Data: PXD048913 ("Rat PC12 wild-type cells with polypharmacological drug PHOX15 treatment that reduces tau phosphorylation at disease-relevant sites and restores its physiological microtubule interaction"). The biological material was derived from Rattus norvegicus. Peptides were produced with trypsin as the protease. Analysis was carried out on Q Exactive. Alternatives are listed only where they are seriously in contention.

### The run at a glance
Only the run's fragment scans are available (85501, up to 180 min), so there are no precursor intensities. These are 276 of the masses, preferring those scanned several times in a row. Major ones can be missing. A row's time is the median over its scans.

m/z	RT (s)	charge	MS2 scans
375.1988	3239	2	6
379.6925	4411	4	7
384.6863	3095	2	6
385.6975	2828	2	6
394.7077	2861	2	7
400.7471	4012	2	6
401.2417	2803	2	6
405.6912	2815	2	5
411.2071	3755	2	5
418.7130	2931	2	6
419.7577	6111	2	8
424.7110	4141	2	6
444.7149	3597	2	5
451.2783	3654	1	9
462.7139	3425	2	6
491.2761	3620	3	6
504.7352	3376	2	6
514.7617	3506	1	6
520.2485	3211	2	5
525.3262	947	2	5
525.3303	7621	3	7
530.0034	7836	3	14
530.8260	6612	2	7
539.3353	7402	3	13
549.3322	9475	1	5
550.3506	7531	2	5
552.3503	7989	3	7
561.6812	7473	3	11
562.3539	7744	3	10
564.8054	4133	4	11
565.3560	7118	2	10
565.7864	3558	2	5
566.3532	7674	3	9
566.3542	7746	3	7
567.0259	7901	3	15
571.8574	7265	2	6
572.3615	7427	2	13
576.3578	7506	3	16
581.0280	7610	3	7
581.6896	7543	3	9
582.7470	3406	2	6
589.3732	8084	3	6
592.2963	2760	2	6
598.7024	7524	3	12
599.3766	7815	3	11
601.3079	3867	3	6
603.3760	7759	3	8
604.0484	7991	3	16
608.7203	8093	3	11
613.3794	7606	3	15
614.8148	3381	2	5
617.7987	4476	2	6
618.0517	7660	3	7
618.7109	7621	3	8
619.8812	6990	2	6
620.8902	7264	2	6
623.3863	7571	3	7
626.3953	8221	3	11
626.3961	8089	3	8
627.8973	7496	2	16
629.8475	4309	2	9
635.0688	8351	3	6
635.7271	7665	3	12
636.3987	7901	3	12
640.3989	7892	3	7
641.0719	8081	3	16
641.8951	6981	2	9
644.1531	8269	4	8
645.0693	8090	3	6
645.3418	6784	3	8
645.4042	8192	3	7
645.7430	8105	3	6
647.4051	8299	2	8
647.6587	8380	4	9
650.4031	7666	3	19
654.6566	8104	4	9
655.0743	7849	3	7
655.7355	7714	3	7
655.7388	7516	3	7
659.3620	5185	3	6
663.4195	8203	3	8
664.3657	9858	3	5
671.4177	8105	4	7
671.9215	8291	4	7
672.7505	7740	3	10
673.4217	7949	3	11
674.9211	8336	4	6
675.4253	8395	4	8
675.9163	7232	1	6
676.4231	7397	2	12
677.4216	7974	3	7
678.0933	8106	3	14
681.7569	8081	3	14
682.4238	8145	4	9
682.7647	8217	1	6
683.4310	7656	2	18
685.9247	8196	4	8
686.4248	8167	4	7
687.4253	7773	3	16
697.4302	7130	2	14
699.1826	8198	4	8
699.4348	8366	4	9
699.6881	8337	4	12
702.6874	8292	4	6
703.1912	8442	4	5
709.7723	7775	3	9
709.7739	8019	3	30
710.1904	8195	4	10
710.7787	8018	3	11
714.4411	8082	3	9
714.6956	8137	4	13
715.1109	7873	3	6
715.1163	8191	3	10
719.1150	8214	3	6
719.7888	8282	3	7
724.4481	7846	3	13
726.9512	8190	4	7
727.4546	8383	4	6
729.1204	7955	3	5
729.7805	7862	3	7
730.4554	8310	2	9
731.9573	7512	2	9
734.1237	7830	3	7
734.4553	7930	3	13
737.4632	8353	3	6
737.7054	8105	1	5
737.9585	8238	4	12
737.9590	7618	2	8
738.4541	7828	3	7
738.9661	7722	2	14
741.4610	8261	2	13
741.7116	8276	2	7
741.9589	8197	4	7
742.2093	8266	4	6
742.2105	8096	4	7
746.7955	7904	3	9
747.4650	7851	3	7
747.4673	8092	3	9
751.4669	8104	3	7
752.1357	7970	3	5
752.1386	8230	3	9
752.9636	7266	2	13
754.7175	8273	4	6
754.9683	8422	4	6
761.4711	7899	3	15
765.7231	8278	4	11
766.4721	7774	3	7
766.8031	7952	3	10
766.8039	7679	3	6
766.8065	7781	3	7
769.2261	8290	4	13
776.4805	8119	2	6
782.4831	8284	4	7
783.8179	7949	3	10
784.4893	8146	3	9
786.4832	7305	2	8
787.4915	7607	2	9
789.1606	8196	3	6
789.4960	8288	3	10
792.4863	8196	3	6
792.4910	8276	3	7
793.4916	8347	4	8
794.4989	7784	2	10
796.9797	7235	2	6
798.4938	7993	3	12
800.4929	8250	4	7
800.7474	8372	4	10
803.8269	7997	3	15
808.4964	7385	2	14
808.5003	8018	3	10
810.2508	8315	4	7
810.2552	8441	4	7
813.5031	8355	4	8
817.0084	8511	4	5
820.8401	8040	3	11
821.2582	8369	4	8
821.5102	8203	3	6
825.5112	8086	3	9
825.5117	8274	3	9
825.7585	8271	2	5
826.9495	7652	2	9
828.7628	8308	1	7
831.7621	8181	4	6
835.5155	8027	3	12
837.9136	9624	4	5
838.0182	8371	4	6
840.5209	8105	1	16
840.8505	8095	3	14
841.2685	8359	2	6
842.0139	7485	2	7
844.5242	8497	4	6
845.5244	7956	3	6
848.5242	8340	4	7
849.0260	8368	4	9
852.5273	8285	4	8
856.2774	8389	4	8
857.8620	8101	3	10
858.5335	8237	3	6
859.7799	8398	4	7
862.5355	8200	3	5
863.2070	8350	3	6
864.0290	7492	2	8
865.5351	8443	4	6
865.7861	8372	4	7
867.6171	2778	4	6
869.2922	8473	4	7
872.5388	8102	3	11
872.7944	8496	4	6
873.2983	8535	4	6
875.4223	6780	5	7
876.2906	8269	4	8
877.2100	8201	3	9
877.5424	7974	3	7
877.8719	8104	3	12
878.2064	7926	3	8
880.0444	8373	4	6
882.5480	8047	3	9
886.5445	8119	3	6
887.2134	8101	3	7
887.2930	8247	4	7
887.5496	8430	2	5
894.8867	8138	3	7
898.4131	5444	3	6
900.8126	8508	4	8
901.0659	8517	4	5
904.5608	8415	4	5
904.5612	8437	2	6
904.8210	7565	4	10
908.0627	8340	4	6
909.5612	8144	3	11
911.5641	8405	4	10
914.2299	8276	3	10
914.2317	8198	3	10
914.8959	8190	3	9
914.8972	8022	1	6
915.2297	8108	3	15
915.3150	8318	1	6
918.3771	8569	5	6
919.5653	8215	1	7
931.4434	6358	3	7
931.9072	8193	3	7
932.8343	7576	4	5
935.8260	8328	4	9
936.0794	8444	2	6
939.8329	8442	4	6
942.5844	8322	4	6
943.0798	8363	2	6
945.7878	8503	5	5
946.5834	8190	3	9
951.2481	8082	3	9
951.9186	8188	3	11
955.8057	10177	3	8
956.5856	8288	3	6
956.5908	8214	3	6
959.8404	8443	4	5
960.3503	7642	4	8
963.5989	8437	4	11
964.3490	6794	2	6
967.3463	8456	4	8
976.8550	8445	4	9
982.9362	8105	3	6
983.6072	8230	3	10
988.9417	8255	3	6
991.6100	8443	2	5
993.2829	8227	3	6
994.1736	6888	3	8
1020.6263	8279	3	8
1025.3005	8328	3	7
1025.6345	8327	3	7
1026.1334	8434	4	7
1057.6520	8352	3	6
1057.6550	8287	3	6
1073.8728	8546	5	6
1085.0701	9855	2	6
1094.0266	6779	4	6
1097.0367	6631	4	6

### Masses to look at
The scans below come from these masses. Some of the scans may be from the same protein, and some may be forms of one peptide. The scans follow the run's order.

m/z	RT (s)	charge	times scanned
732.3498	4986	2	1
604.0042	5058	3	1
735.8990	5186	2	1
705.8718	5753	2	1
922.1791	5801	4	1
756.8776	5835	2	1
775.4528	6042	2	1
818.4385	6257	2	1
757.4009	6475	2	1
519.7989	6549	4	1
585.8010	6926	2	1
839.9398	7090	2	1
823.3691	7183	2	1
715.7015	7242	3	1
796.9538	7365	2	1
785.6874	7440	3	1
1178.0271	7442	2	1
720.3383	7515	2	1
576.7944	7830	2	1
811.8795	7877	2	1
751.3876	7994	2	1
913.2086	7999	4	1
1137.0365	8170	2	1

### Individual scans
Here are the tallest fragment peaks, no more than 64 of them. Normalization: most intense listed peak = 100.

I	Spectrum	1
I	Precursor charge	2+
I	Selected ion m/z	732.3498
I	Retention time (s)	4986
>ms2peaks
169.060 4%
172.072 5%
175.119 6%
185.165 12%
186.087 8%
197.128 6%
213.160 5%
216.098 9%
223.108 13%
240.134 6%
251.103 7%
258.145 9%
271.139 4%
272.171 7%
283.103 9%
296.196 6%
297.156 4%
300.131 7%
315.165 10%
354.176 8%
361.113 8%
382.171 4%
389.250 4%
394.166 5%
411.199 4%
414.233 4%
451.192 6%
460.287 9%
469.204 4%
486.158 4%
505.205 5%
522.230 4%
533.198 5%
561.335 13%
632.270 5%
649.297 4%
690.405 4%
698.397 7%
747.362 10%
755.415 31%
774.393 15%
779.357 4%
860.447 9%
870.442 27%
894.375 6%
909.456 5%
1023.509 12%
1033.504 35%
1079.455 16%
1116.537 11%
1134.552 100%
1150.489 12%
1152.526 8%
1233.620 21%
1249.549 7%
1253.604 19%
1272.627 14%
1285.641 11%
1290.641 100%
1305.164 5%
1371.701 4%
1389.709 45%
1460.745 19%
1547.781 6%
Fragment annotation: 175.119 (y(1)) | 272.171 (y(2)) | 779.357 (y(6)) | 894.375 (y(7)) | 1079.455 (y(9)) | 1150.489 (y(10)) | 1249.549 (y(11)) | 197.128 (b(2)-H2O) | 296.196 (b(3)-H2O)
Likeliest peptide: ITVAGQDC[Carbamidomethyl]AFEPR - strong, 90%

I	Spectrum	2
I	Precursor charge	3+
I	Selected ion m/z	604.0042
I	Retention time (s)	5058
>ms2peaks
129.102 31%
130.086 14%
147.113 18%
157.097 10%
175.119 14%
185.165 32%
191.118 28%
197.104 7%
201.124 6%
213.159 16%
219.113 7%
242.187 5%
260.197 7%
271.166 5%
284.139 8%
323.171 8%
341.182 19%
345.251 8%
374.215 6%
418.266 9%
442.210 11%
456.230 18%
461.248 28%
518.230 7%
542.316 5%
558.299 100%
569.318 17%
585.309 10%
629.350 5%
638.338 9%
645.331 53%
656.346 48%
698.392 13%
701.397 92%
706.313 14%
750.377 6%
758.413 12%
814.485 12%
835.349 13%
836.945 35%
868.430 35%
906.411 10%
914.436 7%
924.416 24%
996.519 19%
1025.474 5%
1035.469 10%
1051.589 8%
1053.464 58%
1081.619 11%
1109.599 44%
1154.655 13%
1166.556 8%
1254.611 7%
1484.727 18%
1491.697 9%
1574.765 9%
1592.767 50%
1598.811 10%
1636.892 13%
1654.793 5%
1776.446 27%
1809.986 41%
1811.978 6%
Fragment annotation: 147.113 (y(1)) | 260.197 (y(2)) | 418.266 (y(4)) | 701.397 (y(6)) | 814.485 (y(7)) | 1154.655 (y(10)) | 456.230 (b(4)) | 569.318 (b(5)) | 656.346 (b(6)) | 868.430 (b(8)) | 996.519 (b(9)) | 1109.599 (b(10)) | 129.102 (y(1)-H2O) | 130.086 (y(1)-NH3) | 242.187 (y(2)-H2O) | 201.124 (y(4)-NH3^2) | 197.104 (b(2)-NH3) | 638.338 (b(6)-H2O) | 1809.986 (precursor) | 341.182 (int(PDK)) | 442.210 (int(PWSA))
Likeliest peptide: GRQNISPDKIPWSALK - very strong, 99%
Likely co-fragmented peptide: AFTGREFDELSPSAQR (3+, m/z 604.30): 175.119 (y(1)) | 219.113 (b(2)) | 374.215 (y(3)) | 461.248 (y(4)) | 558.299 (y(5)) | 645.331 (y(6)) | 758.413 (y(7)) | 924.416 (b(8)) | 1053.464 (b(9)) | 1592.767 (y(14))

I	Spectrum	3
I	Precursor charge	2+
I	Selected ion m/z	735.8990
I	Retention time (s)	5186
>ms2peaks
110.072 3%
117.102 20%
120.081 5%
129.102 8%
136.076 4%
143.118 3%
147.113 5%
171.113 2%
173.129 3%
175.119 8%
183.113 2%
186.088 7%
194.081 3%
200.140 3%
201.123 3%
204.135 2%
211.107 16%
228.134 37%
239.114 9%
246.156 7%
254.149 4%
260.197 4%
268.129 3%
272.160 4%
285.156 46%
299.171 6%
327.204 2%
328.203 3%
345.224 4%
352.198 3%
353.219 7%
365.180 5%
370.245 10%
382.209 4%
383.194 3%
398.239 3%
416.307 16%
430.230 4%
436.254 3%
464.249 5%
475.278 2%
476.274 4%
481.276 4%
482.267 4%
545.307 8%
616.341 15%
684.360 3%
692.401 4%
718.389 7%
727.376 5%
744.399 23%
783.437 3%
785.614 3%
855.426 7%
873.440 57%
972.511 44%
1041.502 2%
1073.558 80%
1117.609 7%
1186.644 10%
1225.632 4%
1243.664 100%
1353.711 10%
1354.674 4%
Fragment annotation: 175.119 (y(1)) | 246.156 (y(2)) | 345.224 (y(3)) | 545.307 (y(5)) | 616.341 (y(6)) | 744.399 (y(7)) | 873.440 (y(8)) | 972.511 (y(9)) | 1073.558 (y(10)) | 1186.644 (y(11)) | 1243.664 (y(12)) | 228.134 (b(2)) | 285.156 (b(3)) | 398.239 (b(4)) | 1225.632 (b(12)) | 855.426 (y(8)-H2O) | 1353.711 (y(13)-H2O) | 211.107 (b(2)-NH3) | 268.129 (b(3)-NH3) | 481.276 (b(5)-H2O) | 200.140 (a(2)) | 370.245 (a(4)) | 143.118 (int(GL-CO)) | 171.113 (int(GL)) | 173.129 (int(TV-CO)) | 183.113 (int(TV-H2O)) | 186.088 (int(QG)) | 201.123 (int(TV)) | 254.149 (int(GLT-H2O)) | 272.160 (int(GLT)) | 299.171 (int(QGL))
Likeliest peptide: VQGLTVEQAEAVAR - very strong, 99%

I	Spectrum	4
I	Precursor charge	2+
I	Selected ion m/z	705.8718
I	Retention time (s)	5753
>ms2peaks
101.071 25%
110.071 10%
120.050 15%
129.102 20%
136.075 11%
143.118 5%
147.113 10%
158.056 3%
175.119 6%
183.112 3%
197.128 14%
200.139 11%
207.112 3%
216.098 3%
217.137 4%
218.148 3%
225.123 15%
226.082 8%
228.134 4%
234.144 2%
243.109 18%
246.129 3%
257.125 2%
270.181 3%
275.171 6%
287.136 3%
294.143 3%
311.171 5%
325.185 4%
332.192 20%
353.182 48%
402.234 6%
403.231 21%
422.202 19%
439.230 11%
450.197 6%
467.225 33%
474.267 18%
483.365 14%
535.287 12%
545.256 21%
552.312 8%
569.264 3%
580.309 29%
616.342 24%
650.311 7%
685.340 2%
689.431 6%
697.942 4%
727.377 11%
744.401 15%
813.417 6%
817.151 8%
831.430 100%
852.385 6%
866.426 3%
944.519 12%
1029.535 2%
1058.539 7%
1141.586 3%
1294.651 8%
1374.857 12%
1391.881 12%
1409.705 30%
Fragment annotation: 147.113 (y(1)) | 218.148 (y(2)) | 275.171 (y(3)) | 332.192 (y(4)) | 403.231 (y(5)) | 474.267 (y(6)) | 616.342 (y(8)) | 744.401 (y(9)) | 831.430 (y(10)) | 944.519 (y(11)) | 225.123 (b(2)) | 353.182 (b(3)) | 467.225 (b(4)) | 580.309 (b(5)) | 129.102 (y(1)-H2O) | 200.139 (y(2)-H2O) | 727.377 (y(9)-NH3) | 813.417 (y(10)-H2O) | 207.112 (b(2)-H2O) | 450.197 (b(4)-NH3) | 650.311 (b(6)-NH3) | 197.128 (a(2)) | 325.185 (a(3)) | 439.230 (a(4)) | 552.312 (a(5)) | 216.098 (int(SQ)) | 228.134 (int(NI)) | 243.109 (int(QN)) | 257.125 (int(AAGG)) | 287.136 (int(SQA)) | 101.071 (imm. Q)
Likeliest peptide: [Gln->pyro-Glu]-QLQNISQAAAAGGAK - very strong, 99%

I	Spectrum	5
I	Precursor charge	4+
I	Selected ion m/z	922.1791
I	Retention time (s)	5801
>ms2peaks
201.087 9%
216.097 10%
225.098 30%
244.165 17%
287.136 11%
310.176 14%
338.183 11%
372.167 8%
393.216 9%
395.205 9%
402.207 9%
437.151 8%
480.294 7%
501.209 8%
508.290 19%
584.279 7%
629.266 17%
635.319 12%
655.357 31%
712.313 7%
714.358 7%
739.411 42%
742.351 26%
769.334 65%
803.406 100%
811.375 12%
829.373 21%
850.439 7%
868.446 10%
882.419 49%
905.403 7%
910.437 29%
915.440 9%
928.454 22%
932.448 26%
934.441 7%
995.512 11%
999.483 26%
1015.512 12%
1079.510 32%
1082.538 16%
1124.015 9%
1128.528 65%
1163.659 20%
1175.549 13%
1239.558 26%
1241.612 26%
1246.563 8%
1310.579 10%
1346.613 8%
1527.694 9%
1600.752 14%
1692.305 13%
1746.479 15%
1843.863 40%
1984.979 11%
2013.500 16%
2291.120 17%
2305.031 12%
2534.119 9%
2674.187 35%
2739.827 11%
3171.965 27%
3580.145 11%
Fragment annotation: 310.176 (y(2)) | 712.313 (y(6)) | 769.334 (y(7)) | 882.419 (y(8)) | 995.512 (y(9)) | 1082.538 (y(10)) | 1346.613 (y(25)^2) | 225.098 (b(2)) | 338.183 (b(3)) | 395.205 (b(4)) | 508.290 (b(5)) | 655.357 (b(6)) | 635.319 (b(12)^2) | 934.441 (b(17)-NH3^2) | 2674.187 (b(25)-NH3) | 480.294 (a(5))
Likeliest peptide: SHLGIFPQNSTSETNRDTEMGTEASILGESGEYK - strong, 90%
Likely co-fragmented peptide: AYHEQLSVAEITNAC[Carbamidomethyl]FEPANQM[Oxidation]VK (3+, m/z 922.77): 372.167 (b(3)) | 393.216 (y(3)) | 501.209 (b(4)) | 629.266 (b(5)) | 742.351 (b(6)) | 803.406 (y(7)) | 928.454 (b(8)) | 932.448 (y(8)) | 1128.528 (b(10)) | 1239.558 (y(10)) | 1241.612 (b(11))

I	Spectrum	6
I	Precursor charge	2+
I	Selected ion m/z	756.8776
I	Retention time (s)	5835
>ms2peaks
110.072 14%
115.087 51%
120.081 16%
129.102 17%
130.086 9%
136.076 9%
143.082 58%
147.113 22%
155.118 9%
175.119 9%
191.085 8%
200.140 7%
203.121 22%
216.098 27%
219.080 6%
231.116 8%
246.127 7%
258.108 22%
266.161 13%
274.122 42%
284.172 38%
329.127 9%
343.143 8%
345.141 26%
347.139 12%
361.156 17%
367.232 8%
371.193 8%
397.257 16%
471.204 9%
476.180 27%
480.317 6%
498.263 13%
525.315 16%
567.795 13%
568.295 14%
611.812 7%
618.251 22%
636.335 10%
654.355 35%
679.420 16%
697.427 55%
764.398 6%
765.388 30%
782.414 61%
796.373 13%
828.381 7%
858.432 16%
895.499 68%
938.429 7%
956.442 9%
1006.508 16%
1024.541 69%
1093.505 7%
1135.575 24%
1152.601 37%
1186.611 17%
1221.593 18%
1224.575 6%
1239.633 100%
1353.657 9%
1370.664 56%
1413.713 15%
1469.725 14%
Fragment annotation: 147.113 (y(1)) | 284.172 (y(2)) | 397.257 (y(3)) | 525.315 (y(4)) | 654.355 (y(5)) | 782.414 (y(6)) | 895.499 (y(7)) | 1024.541 (y(8)) | 1152.601 (y(9)) | 1239.633 (y(10)) | 1370.664 (y(11)) | 143.082 (b(1)) | 274.122 (b(2)) | 361.156 (b(3)) | 618.251 (b(5)) | 129.102 (y(1)-H2O) | 130.086 (y(1)-NH3) | 266.161 (y(2)-H2O) | 764.398 (y(6)-H2O) | 765.388 (y(6)-NH3) | 1135.575 (y(9)-NH3) | 567.795 (y(9)-H2O^2) | 568.295 (y(9)-NH3^2) | 611.812 (y(10)-NH3^2) | 1353.657 (y(11)-NH3) | 343.143 (b(3)-H2O) | 471.204 (b(4)-H2O) | 115.087 (a(1)) | 246.127 (a(2)) | 191.085 (int(MS-CO)) | 216.098 (int(SQ)) | 219.080 (int(MS)) | 258.108 (int(QE)) | 329.127 (int(MSQ-H2O)) | 345.141 (int(SQE)) | 347.139 (int(MSQ)) | 371.193 (int(QEI)) | 476.180 (int(MSQE)) | 110.072 (imm. H)
Likeliest peptide: [Carbamyl]-VMSQEIQEQLHK - strong, 90%

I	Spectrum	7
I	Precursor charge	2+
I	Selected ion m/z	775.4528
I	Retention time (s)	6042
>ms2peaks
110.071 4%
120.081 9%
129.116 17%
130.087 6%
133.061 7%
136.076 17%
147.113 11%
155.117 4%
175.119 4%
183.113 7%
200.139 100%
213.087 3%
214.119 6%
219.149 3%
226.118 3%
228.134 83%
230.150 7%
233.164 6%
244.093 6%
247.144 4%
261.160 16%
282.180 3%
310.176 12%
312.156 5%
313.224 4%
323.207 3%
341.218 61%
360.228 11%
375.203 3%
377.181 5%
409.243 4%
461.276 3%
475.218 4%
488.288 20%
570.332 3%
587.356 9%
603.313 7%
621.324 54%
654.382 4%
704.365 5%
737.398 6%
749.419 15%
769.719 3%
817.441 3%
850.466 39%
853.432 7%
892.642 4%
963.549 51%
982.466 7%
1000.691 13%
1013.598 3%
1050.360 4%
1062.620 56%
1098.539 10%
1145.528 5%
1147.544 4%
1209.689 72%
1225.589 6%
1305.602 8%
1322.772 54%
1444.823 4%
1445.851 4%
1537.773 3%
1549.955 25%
Fragment annotation: 147.113 (y(1)) | 310.176 (y(2)) | 409.243 (y(3)) | 621.324 (y(5)) | 749.419 (y(6)) | 850.466 (y(7)) | 963.549 (y(8)) | 1062.620 (y(9)) | 1209.689 (y(10)) | 1322.772 (y(11)) | 228.134 (b(2)) | 341.218 (b(3)) | 488.288 (b(4)) | 587.356 (b(5)) | 130.087 (y(1)-NH3) | 603.313 (y(5)-H2O) | 323.207 (b(3)-H2O) | 570.332 (b(5)-NH3) | 200.139 (a(2)) | 313.224 (a(3)) | 213.087 (int(PD)) | 219.149 (int(FV-CO)) | 230.150 (int(TK)) | 233.164 (int(LF-CO)) | 247.144 (int(FV)) | 261.160 (int(LF)) | 312.156 (int(PDV)) | 360.228 (int(LFV)) | 461.276 (int(FVIT)) | 475.218 (int(PDVY)) | 120.081 (imm. F) | 136.076 (imm. Y)
Likeliest peptide: NILFVITKPDVYK - very strong, 99%

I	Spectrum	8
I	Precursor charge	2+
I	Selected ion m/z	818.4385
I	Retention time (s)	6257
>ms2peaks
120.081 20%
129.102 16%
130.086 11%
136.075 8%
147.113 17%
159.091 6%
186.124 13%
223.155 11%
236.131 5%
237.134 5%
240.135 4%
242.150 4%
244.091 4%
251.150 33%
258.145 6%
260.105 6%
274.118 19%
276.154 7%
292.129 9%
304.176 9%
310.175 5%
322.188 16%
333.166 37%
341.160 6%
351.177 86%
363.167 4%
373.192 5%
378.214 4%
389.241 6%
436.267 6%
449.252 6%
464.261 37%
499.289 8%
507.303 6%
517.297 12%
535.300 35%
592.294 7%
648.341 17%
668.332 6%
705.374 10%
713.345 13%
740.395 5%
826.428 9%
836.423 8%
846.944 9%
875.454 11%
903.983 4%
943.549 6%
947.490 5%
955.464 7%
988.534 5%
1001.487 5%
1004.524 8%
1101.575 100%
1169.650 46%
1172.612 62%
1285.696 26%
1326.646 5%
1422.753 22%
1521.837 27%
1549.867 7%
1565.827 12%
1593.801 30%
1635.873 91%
Fragment annotation: 147.113 (y(1)) | 276.154 (y(2)) | 389.241 (y(3)) | 517.297 (y(4)) | 648.341 (y(5)) | 1004.524 (y(8)) | 1101.575 (y(9)) | 1172.612 (y(10)) | 1285.696 (y(11)) | 1422.753 (y(12)) | 1521.837 (y(13)) | 351.177 (b(3)) | 464.261 (b(4)) | 535.300 (b(5)) | 875.454 (b(8)) | 988.534 (b(9)) | 129.102 (y(1)-H2O) | 130.086 (y(1)-NH3) | 258.145 (y(2)-H2O) | 499.289 (y(4)-H2O) | 333.166 (b(3)-H2O) | 186.124 (a(2)) | 436.267 (a(4)) | 507.303 (a(5)) | 1635.873 (precursor) | 223.155 (int(HL-CO)) | 237.134 (int(VH)) | 242.150 (int(QL)) | 251.150 (int(HL)) | 260.105 (int(MQ)) | 322.188 (int(HLA)) | 341.160 (int(PGW)) | 373.192 (int(LMQ)) | 713.345 (int(PGWLMQ)) | 159.091 (imm. W)
Likeliest peptide: NVHLAPGWLMQLEK - very strong, 99%

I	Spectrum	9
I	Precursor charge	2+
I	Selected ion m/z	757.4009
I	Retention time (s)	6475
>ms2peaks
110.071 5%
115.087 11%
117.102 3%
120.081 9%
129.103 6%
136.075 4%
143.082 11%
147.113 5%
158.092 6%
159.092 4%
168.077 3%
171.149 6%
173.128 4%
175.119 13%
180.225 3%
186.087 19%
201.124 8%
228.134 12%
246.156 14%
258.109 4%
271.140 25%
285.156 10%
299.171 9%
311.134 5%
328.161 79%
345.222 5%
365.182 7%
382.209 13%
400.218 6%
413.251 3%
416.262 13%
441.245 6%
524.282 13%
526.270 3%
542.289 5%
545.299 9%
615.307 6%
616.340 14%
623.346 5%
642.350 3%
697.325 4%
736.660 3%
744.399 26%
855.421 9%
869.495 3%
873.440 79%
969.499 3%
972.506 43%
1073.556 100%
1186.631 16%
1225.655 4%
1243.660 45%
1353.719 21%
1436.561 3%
Relative to scan 3, this peptide measures about 43.00 Da heavier. Recurring here: that scan's y(5), y(6), y(7), y(8), y(9), y(10), y(11) and y(12). Moved by the same mass: scan 3's b(2) to 271.140, b(3) to 328.161, b(4) to 441.245.
Fragment annotation: 175.119 (y(1)) | 246.156 (y(2)) | 345.222 (y(3)) | 416.262 (y(4)) | 545.299 (y(5)) | 616.340 (y(6)) | 744.399 (y(7)) | 873.440 (y(8)) | 972.506 (y(9)) | 1073.556 (y(10)) | 1186.631 (y(11)) | 1243.660 (y(12)) | 143.082 (b(1)) | 271.140 (b(2)) | 328.161 (b(3)) | 441.245 (b(4)) | 542.289 (b(5)) | 969.499 (b(9)) | 158.092 (y(1)-NH3) | 855.421 (y(8)-H2O) | 1225.655 (y(12)-H2O) | 1353.719 (y(13)-H2O) | 311.134 (b(3)-NH3) | 524.282 (b(5)-H2O) | 623.346 (b(6)-H2O) | 115.087 (a(1)) | 413.251 (a(4)) | 173.128 (int(TV-CO)) | 186.087 (int(QG)) | 201.124 (int(TV)) | 258.109 (int(EQ)) | 299.171 (int(QGL)) | 400.218 (int(QGLT))
Likeliest peptide: [Carbamyl]-VQGLTVEQAEAVAR - strong, 85% or something unlisted - very weak, 15%

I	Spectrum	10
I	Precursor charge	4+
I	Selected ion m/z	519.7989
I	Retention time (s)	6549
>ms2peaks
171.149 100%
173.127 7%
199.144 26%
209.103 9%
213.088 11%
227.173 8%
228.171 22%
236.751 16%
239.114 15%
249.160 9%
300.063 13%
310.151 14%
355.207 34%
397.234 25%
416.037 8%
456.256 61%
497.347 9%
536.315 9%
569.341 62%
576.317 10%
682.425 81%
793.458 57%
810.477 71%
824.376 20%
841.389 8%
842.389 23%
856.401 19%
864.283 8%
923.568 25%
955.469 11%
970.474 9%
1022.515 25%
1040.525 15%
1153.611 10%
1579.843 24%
Fragment annotation: 355.207 (y(3)) | 456.256 (y(4)) | 569.341 (y(5)) | 682.425 (y(6)) | 810.477 (y(7)) | 923.568 (y(8)) | 1579.843 (y(14)) | 199.144 (b(2)) | 497.347 (b(5)) | 1040.525 (b(10)) | 1153.611 (b(11)) | 793.458 (y(7)-NH3) | 397.234 (y(7)-NH3^2) | 1022.515 (b(10)-H2O) | 171.149 (a(2)) | 209.103 (int(HA)) | 213.088 (int(PD)) | 228.171 (int(VK)) | 239.114 (int(TH)) | 310.151 (int(THA))
Likeliest peptide: VVVKAPDEDSLIQLLTHAK - very strong, 99%

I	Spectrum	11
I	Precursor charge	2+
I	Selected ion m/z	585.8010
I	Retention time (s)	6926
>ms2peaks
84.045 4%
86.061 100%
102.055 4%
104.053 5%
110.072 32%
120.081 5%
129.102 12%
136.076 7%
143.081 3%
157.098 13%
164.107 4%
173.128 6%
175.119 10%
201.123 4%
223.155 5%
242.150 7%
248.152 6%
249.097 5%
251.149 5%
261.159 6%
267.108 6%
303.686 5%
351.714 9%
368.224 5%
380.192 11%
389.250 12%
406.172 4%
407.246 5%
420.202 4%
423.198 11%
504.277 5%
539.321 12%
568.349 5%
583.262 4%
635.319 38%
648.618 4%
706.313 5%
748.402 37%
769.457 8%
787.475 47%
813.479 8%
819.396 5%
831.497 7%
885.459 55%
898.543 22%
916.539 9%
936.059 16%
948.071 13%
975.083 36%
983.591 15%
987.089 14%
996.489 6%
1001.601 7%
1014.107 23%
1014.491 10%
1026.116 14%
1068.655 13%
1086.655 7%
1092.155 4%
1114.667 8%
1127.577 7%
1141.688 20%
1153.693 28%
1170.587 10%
Fragment annotation: 175.119 (y(1)) | 389.250 (y(3)) | 504.277 (y(4)) | 635.319 (y(5)) | 748.402 (y(6)) | 885.459 (y(7)) | 157.098 (b(1)) | 423.198 (b(3)) | 996.489 (b(8)) | 129.102 (a(1)) | 1170.587 (precursor) | 380.192 (int(EHI)) | 84.045 (imm. E-H2O) | 102.055 (imm. E) | 104.053 (imm. M) | 110.072 (imm. H)
Likeliest peptide: [Carbamyl]-LEHIMDLTR - strong, 85% or something unlisted - very weak, 15%

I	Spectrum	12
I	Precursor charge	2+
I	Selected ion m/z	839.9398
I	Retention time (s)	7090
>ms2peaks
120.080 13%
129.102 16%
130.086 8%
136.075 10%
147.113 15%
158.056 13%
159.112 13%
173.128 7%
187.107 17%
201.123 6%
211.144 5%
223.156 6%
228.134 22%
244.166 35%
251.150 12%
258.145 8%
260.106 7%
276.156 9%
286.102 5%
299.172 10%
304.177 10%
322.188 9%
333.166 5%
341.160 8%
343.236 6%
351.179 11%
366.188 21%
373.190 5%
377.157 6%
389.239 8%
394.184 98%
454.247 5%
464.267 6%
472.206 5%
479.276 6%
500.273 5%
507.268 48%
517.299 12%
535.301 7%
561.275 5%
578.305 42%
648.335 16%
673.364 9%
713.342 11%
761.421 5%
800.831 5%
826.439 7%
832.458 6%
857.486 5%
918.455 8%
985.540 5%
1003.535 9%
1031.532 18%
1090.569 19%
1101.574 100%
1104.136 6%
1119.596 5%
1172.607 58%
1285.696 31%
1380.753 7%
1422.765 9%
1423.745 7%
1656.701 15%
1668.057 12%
Relative to scan 8, the neutral mass is about 43.00 Da heavier. Recurring here: that scan's y(2), y(3), y(4), y(5), y(9), y(10), y(11) and y(12). Shifted by that mass: that scan's b(3) to 394.184, b(4) to 507.268, b(5) to 578.305, b(8) to 918.455, b(9) to 1031.532.
Fragment annotation: 147.113 (y(1)) | 276.156 (y(2)) | 389.239 (y(3)) | 517.299 (y(4)) | 648.335 (y(5)) | 761.421 (y(6)) | 1101.574 (y(9)) | 1172.607 (y(10)) | 1285.696 (y(11)) | 1422.765 (y(12)) | 158.056 (b(1)) | 394.184 (b(3)) | 507.268 (b(4)) | 578.305 (b(5)) | 918.455 (b(8)) | 1031.532 (b(9)) | 129.102 (y(1)-H2O) | 130.086 (y(1)-NH3) | 258.145 (y(2)-H2O) | 500.273 (y(4)-NH3) | 377.157 (b(3)-NH3) | 561.275 (b(5)-NH3) | 366.188 (a(3)) | 479.276 (a(4)) | 223.156 (int(HL-CO)) | 251.150 (int(HL)) | 260.106 (int(MQ)) | 322.188 (int(HLA)) | 341.160 (int(PGW)) | 373.190 (int(LMQ)) | 454.247 (int(PGWL)) | 713.342 (int(PGWLMQ))
Likeliest peptide: [Carbamyl]-NVHLAPGWLMQLEK - strong, 90%

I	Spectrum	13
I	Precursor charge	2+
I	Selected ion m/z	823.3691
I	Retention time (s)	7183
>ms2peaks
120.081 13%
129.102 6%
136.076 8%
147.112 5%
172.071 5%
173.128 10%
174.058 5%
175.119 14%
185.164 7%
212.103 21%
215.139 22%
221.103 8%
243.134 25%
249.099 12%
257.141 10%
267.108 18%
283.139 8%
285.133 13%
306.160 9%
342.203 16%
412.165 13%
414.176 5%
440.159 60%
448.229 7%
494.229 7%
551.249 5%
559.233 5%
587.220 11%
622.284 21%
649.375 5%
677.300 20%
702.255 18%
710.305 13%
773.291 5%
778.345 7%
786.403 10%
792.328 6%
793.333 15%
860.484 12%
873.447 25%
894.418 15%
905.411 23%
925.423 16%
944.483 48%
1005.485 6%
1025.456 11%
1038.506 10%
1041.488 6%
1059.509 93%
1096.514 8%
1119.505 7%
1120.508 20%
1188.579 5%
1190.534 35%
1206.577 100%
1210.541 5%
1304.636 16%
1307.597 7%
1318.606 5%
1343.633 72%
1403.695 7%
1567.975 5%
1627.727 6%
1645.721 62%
Fragment annotation: 175.119 (y(1)) | 873.447 (y(7)) | 944.483 (y(8)) | 1059.509 (y(9)) | 1206.577 (y(10)) | 1343.633 (y(11)) | 174.058 (b(1)) | 440.159 (b(3)) | 702.255 (b(5)) | 773.291 (b(6)) | 412.165 (a(3)) | 1645.721 (precursor) | 249.099 (int(EH-H2O)) | 257.141 (int(HF-CO)) | 267.108 (int(EH)) | 285.133 (int(HF)) | 414.176 (int(EHF)) | 120.081 (imm. F) | 136.076 (imm. Y)
Likeliest peptide: [Acetyl]-MEHFDASLSTYFR - very strong, 99%

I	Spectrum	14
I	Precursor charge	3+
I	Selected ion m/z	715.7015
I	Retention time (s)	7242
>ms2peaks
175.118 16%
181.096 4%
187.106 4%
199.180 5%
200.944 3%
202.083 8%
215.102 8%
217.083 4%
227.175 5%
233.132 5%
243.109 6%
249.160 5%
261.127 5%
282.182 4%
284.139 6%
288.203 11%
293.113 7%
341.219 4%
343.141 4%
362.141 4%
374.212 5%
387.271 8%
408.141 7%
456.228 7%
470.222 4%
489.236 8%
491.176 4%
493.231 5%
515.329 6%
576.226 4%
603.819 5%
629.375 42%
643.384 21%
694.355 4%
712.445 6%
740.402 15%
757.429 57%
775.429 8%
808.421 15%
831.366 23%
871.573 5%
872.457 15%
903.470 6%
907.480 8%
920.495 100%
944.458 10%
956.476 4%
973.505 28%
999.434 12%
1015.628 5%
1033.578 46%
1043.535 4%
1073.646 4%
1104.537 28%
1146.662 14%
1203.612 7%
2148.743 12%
Fragment annotation: 175.118 (y(1)) | 288.203 (y(2)) | 387.271 (y(3)) | 515.329 (y(4)) | 629.375 (y(5)) | 757.429 (y(6)) | 920.495 (y(7)) | 1033.578 (y(8)) | 1146.662 (y(9)) | 215.102 (b(2)) | 999.434 (b(8)) | 740.402 (y(6)-NH3) | 903.470 (y(7)-NH3) | 187.106 (a(2)) | 199.180 (int(LL-CO)) | 217.083 (int(SE)) | 227.175 (int(LL)) | 243.109 (int(QN)) | 293.113 (int(YE)) | 341.219 (int(QVL)) | 408.141 (int(DYE)) | 493.231 (int(YSEL))
Likeliest peptide: VDYEYSELLLYQNQVLR - very strong, 99%

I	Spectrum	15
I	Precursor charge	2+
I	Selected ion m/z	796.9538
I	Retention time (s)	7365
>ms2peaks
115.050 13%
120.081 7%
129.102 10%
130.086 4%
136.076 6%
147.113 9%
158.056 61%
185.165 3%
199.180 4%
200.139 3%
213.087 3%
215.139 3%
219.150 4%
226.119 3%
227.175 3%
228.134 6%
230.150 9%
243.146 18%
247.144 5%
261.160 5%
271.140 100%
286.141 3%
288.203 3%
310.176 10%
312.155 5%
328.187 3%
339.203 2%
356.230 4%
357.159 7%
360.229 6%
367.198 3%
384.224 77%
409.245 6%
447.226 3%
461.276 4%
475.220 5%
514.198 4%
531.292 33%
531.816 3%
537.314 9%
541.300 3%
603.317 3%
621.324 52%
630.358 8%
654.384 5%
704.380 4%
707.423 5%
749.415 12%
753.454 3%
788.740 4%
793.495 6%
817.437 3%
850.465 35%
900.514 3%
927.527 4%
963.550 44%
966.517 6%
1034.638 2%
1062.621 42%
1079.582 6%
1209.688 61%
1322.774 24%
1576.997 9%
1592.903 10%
Compared with scan 7, this peptide measures about 43.00 Da heavier. Recurring here: that scan's y(3), y(5), y(6), y(7), y(8), y(9), y(10) and y(11). Moved by the same mass: scan 7's b(2) to 271.140, b(3) to 384.224, b(4) to 531.292, b(5) to 630.358.
Fragment annotation: 147.113 (y(1)) | 310.176 (y(2)) | 409.245 (y(3)) | 621.324 (y(5)) | 749.415 (y(6)) | 850.465 (y(7)) | 963.550 (y(8)) | 1062.621 (y(9)) | 531.816 (y(9)^2) | 1209.688 (y(10)) | 1322.774 (y(11)) | 158.056 (b(1)) | 271.140 (b(2)) | 384.224 (b(3)) | 531.292 (b(4)) | 630.358 (b(5)) | 129.102 (y(1)-H2O) | 130.086 (y(1)-NH3) | 603.317 (y(5)-H2O) | 367.198 (b(3)-NH3) | 243.146 (a(2)) | 356.230 (a(3)) | 1592.903 (precursor) | 199.180 (int(IL-CO)) | 213.087 (int(PD)) | 215.139 (int(IT)) | 219.150 (int(FV-CO)) | 227.175 (int(IL)) | 230.150 (int(TK)) | 247.144 (int(FV)) | 261.160 (int(LF)) | 312.155 (int(PDV)) | 360.229 (int(LFV)) | 461.276 (int(FVIT)) | 475.220 (int(PDVY)) | 120.081 (imm. F) | 136.076 (imm. Y)
Likeliest peptide: [Carbamyl]-NILFVITKPDVYK - strong, 85% or something unlisted - very weak, 15%

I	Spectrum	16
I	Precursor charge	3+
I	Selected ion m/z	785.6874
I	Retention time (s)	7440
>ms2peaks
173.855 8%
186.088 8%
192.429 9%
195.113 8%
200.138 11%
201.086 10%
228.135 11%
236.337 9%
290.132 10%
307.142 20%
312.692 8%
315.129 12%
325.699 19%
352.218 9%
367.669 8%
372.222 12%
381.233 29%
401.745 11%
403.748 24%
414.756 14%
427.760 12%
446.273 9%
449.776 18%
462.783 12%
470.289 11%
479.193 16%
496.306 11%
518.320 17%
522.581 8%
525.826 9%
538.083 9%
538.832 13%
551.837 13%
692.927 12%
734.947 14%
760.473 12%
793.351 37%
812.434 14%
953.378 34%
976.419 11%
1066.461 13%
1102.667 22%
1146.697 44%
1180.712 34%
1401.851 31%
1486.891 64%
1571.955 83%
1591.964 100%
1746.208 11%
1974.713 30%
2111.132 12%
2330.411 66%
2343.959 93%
Fragment annotation: 307.142 (y(2)) | 479.193 (y(4)) | 793.351 (y(8)) | 953.378 (y(9)) | 1066.461 (y(10)) | 228.135 (b(2)) | 976.419 (b(8)) | 200.138 (a(2))
Likeliest peptide: NLQTC[Carbamidomethyl]MEVLEALC[Carbamidomethyl]GGSLGDC[Carbamidomethyl]K - strong, 90%

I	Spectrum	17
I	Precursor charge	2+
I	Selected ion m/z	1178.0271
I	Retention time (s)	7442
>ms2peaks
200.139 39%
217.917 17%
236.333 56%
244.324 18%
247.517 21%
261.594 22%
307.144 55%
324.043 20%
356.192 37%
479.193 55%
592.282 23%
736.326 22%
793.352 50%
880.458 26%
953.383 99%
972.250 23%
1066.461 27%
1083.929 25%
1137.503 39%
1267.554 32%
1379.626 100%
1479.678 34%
The same neutral mass as scan 16, in a different charge state and at about the same time. The peaks in common include scan 16's y(2), y(4), y(8), y(9) and y(10).
Fragment annotation: 307.144 (y(2)) | 479.193 (y(4)) | 592.282 (y(5)) | 736.326 (y(7)) | 793.352 (y(8)) | 953.383 (y(9)) | 1066.461 (y(10)) | 1137.503 (y(11)) | 1379.626 (y(13)) | 356.192 (b(3)) | 200.139 (a(2))
Likeliest peptide: NLQTC[Carbamidomethyl]MEVLEALC[Carbamidomethyl]GGSLGDC[Carbamidomethyl]K - very strong, 99%

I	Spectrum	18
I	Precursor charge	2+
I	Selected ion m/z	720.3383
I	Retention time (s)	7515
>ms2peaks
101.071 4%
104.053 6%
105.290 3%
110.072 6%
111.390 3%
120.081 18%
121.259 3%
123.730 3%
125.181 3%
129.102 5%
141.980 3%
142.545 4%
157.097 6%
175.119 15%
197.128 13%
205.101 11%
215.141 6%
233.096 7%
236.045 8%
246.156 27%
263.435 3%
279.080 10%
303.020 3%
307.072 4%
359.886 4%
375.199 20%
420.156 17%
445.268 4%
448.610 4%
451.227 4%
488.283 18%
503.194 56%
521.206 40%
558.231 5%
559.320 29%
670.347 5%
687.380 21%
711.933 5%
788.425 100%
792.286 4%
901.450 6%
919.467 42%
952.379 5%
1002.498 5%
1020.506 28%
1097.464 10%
Fragment annotation: 175.119 (y(1)) | 246.156 (y(2)) | 375.199 (y(3)) | 488.283 (y(4)) | 559.320 (y(5)) | 687.380 (y(6)) | 788.425 (y(7)) | 919.467 (y(8)) | 1020.506 (y(9)) | 307.072 (b(2)) | 420.156 (b(3)) | 521.206 (b(4)) | 670.347 (y(6)-NH3) | 901.450 (y(8)-H2O) | 451.227 (y(8)-H2O^2) | 1002.498 (y(9)-H2O) | 503.194 (b(4)-H2O) | 279.080 (a(2)) | 197.128 (int(LT-H2O)) | 205.101 (int(TM-CO)) | 215.141 (int(LT)) | 233.096 (int(TM)) | 101.071 (imm. Q) | 104.053 (imm. M)
Likeliest peptide: C[Pyro-carbamidomethyl]YLTMTQALEAR - moderate, 75% or something unlisted - very weak, 25%

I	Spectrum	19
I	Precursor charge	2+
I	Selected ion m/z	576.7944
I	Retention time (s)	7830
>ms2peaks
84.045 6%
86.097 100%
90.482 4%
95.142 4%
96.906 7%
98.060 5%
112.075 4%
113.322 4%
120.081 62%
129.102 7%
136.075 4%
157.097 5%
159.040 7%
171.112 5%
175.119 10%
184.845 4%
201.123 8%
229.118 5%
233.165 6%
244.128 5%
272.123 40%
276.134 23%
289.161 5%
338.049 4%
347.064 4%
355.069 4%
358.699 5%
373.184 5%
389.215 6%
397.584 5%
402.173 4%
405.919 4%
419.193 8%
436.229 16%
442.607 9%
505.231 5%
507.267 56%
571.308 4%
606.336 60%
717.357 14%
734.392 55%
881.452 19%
Fragment annotation: 175.119 (y(1)) | 289.161 (y(2)) | 436.229 (y(3)) | 507.267 (y(4)) | 606.336 (y(5)) | 734.392 (y(6)) | 881.452 (y(7)) | 159.040 (b(1)) | 272.123 (b(2)) | 419.193 (b(3)) | 717.357 (b(6)) | 244.128 (a(2)) | 171.112 (int(VA)) | 276.134 (int(FQ)) | 389.215 (int(LFQ)) | 84.045 (imm. Q-NH3) | 86.097 (imm. L/I) | 120.081 (imm. F)
Likeliest peptide: [Carbamyl]-DLFQVAFNR - strong, 85% or something unlisted - very weak, 15%

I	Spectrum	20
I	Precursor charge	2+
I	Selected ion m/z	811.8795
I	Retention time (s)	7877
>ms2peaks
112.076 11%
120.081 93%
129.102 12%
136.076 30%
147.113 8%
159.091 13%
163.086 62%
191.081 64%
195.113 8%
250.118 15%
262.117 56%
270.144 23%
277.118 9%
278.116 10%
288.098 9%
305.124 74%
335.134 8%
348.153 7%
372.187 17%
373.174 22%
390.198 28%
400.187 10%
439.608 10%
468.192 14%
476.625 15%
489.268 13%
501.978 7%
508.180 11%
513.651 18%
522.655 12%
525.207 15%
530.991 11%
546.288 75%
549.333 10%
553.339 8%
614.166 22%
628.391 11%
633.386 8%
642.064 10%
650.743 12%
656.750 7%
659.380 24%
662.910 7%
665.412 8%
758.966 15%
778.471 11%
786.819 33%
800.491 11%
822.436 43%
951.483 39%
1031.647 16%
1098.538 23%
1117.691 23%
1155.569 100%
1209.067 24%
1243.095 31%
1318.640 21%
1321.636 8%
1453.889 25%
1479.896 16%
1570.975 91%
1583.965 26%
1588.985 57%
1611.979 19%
Fragment annotation: 147.113 (y(1)) | 390.198 (y(3)) | 489.268 (y(4)) | 546.288 (y(5)) | 659.380 (y(6)) | 822.436 (y(7)) | 951.483 (y(8)) | 1098.538 (y(9)) | 1155.569 (y(10)) | 1318.640 (y(11)) | 191.081 (b(1)) | 305.124 (b(2)) | 468.192 (b(3)) | 525.207 (b(4)) | 129.102 (y(1)-H2O) | 372.187 (y(3)-H2O) | 373.174 (y(3)-NH3) | 288.098 (b(2)-NH3) | 508.180 (b(4)-NH3) | 163.086 (a(1)) | 250.118 (int(NY-CO)) | 277.118 (int(FE)) | 278.116 (int(NY)) | 335.134 (int(NYG)) | 120.081 (imm. F) | 136.076 (imm. Y)
Likeliest peptide: [Carbamyl]-FNYGFEYLGVQDK - strong, 85% or something unlisted - very weak, 15%

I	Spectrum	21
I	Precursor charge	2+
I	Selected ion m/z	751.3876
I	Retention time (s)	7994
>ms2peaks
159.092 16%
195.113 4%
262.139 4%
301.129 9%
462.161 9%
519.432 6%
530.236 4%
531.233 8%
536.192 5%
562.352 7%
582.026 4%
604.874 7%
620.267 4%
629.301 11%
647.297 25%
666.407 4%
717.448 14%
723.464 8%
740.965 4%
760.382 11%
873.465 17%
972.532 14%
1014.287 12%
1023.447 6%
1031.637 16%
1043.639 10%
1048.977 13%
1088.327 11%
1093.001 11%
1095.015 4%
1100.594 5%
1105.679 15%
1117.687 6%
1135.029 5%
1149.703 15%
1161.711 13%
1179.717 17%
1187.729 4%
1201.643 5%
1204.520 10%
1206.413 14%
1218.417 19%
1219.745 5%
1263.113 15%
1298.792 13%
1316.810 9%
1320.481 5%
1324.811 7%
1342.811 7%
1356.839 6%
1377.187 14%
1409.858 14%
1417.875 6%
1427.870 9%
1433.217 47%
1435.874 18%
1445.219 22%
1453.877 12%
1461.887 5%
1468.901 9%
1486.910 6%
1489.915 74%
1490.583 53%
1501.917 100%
Fragment annotation: 262.139 (y(2)) | 647.297 (y(6)) | 760.382 (y(7)) | 873.465 (y(8)) | 972.532 (y(9)) | 1100.594 (y(10)) | 1201.643 (y(11)) | 301.129 (b(2)) | 530.236 (b(4)) | 629.301 (b(5)) | 159.092 (imm. W)
Likeliest peptide: [Carbamyl]-AWTQVLLGQAEDK - weak, 40% or something unlisted - weak, 60%

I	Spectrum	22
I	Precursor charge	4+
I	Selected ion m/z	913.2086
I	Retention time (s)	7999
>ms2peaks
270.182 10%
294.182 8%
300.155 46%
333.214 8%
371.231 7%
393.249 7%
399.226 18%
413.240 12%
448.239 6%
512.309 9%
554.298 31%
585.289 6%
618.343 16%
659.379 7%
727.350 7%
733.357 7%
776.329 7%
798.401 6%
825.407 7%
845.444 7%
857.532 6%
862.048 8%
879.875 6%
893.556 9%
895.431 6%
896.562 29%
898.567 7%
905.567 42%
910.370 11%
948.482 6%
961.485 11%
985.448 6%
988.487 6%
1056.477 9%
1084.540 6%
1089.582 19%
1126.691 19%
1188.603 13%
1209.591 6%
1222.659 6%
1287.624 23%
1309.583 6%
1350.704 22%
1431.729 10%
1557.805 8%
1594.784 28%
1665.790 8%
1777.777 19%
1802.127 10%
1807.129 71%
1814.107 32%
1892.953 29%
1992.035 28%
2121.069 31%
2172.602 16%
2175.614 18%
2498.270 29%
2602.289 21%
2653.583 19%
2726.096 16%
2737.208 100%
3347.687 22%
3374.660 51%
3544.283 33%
Fragment annotation: 333.214 (y(3)) | 448.239 (y(4)) | 618.343 (y(6)) | 961.485 (y(9)) | 1089.582 (y(10)) | 1431.729 (y(13)) | 1594.784 (y(14)) | 1892.953 (y(17)) | 1992.035 (y(18)) | 2121.069 (y(19)) | 1084.540 (y(30)^3) | 300.155 (b(3)) | 399.226 (b(4)) | 512.309 (b(5)) | 659.379 (b(6)) | 845.444 (b(8)) | 1287.624 (b(13)) | 2602.289 (y(24)-NH3) | 371.231 (a(4)) | 413.240 (int(AEVL))
Likeliest peptide: VAEVLFDAADANAIEEVNLAYENVKEVDGLDVSK - strong, 90%

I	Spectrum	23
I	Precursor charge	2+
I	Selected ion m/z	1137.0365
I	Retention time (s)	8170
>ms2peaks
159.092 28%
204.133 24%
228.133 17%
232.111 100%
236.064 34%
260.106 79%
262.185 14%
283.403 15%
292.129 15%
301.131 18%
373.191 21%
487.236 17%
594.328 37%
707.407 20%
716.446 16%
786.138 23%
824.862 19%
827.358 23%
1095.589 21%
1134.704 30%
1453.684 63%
Fragment annotation: 204.133 (y(2)) | 594.328 (y(5)) | 707.407 (y(6)) | 1095.589 (y(10)) | 1453.684 (y(13)) | 260.106 (b(2)) | 373.191 (b(3)) | 487.236 (b(4)) | 232.111 (a(2)) | 228.133 (int(LN)) | 292.129 (int(YQ)) | 301.131 (int(NW)) | 159.092 (imm. W)
Likeliest peptide: C[Carbamidomethyl]VLNWFGDWSTEALYQVGK - strong, 90%

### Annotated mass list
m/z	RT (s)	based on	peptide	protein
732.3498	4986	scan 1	ITVAGQDC[Carbamidomethyl]AFEPR	Plxnb2
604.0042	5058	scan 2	GRQNISPDKIPWSALK	Dync1h1
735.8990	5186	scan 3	VQGLTVEQAEAVAR	Dync1h1
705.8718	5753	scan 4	[Gln->pyro-Glu]-QLQNISQAAAAGGAK	Dync1h1
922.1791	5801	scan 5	SHLGIFPQNSTSETNRDTEMGTEASILGESGEYK	Ptrh2
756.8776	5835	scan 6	[Carbamyl]-VMSQEIQEQLHK	Dync1h1
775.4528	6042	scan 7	NILFVITKPDVYK	Naca
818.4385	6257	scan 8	NVHLAPGWLMQLEK	Dync1h1
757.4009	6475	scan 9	[Carbamyl]-VQGLTVEQAEAVAR	Dync1h1
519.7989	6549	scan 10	VVVKAPDEDSLIQLLTHAK	Ptrh2
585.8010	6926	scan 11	[Carbamyl]-LEHIMDLTR	Dync1h1
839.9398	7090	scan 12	[Carbamyl]-NVHLAPGWLMQLEK	Dync1h1
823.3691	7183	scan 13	[Acetyl]-MEHFDASLSTYFR	Elovl5
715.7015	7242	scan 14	VDYEYSELLLYQNQVLR	Naa15
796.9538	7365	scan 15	[Carbamyl]-NILFVITKPDVYK	Naca
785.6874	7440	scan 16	NLQTC[Carbamidomethyl]MEVLEALC[Carbamidomethyl]GGSLGDC[Carbamidomethyl]K	Naa15
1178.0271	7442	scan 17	NLQTC[Carbamidomethyl]MEVLEALC[Carbamidomethyl]GGSLGDC[Carbamidomethyl]K	Naa15
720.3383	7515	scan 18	C[Pyro-carbamidomethyl]YLTMTQALEAR (uncertain)	Dync1h1, if the peptide is right
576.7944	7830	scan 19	[Carbamyl]-DLFQVAFNR	Dync1h1
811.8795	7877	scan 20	[Carbamyl]-FNYGFEYLGVQDK	Dync1h1
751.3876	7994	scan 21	[Carbamyl]-AWTQVLLGQAEDK (only a guess)	Dync1h1, if the peptide is right
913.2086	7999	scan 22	VAEVLFDAADANAIEEVNLAYENVKEVDGLDVSK	Dync1h1
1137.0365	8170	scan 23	C[Carbamidomethyl]VLNWFGDWSTEALYQVGK	Dync1h1

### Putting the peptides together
- Scans 2, 3, 4, 6, 8, 9, 11, 12, 19, 20, 22 and 23: 10 peptides of Cytoplasmic dynein 1 heavy chain 1 (Dync1h1, P38650). These scans cover residues 505-538, 1864-1876, 2441-2449, 3087-3105, 3253-3264, 3860-3868, 3922-3935, 4096-4109, 4227-4242 and 4486-4500 of its 4644 residues. Scans 18 and 21 may belong here too.
- Scans 5 and 10: 2 peptides of Peptidyl-tRNA hydrolase 2, mitochondrial (Ptrh2, F6S1A7). These scans cover residues 35-68 and 118-136 of its 181 residues.
- Scans 14, 16 and 17: 2 peptides of N(alpha)-acetyltransferase 15, NatA auxiliary subunit (Naa15, D3ZD89). These scans cover residues 185-201 and 797-817 of its 865 residues.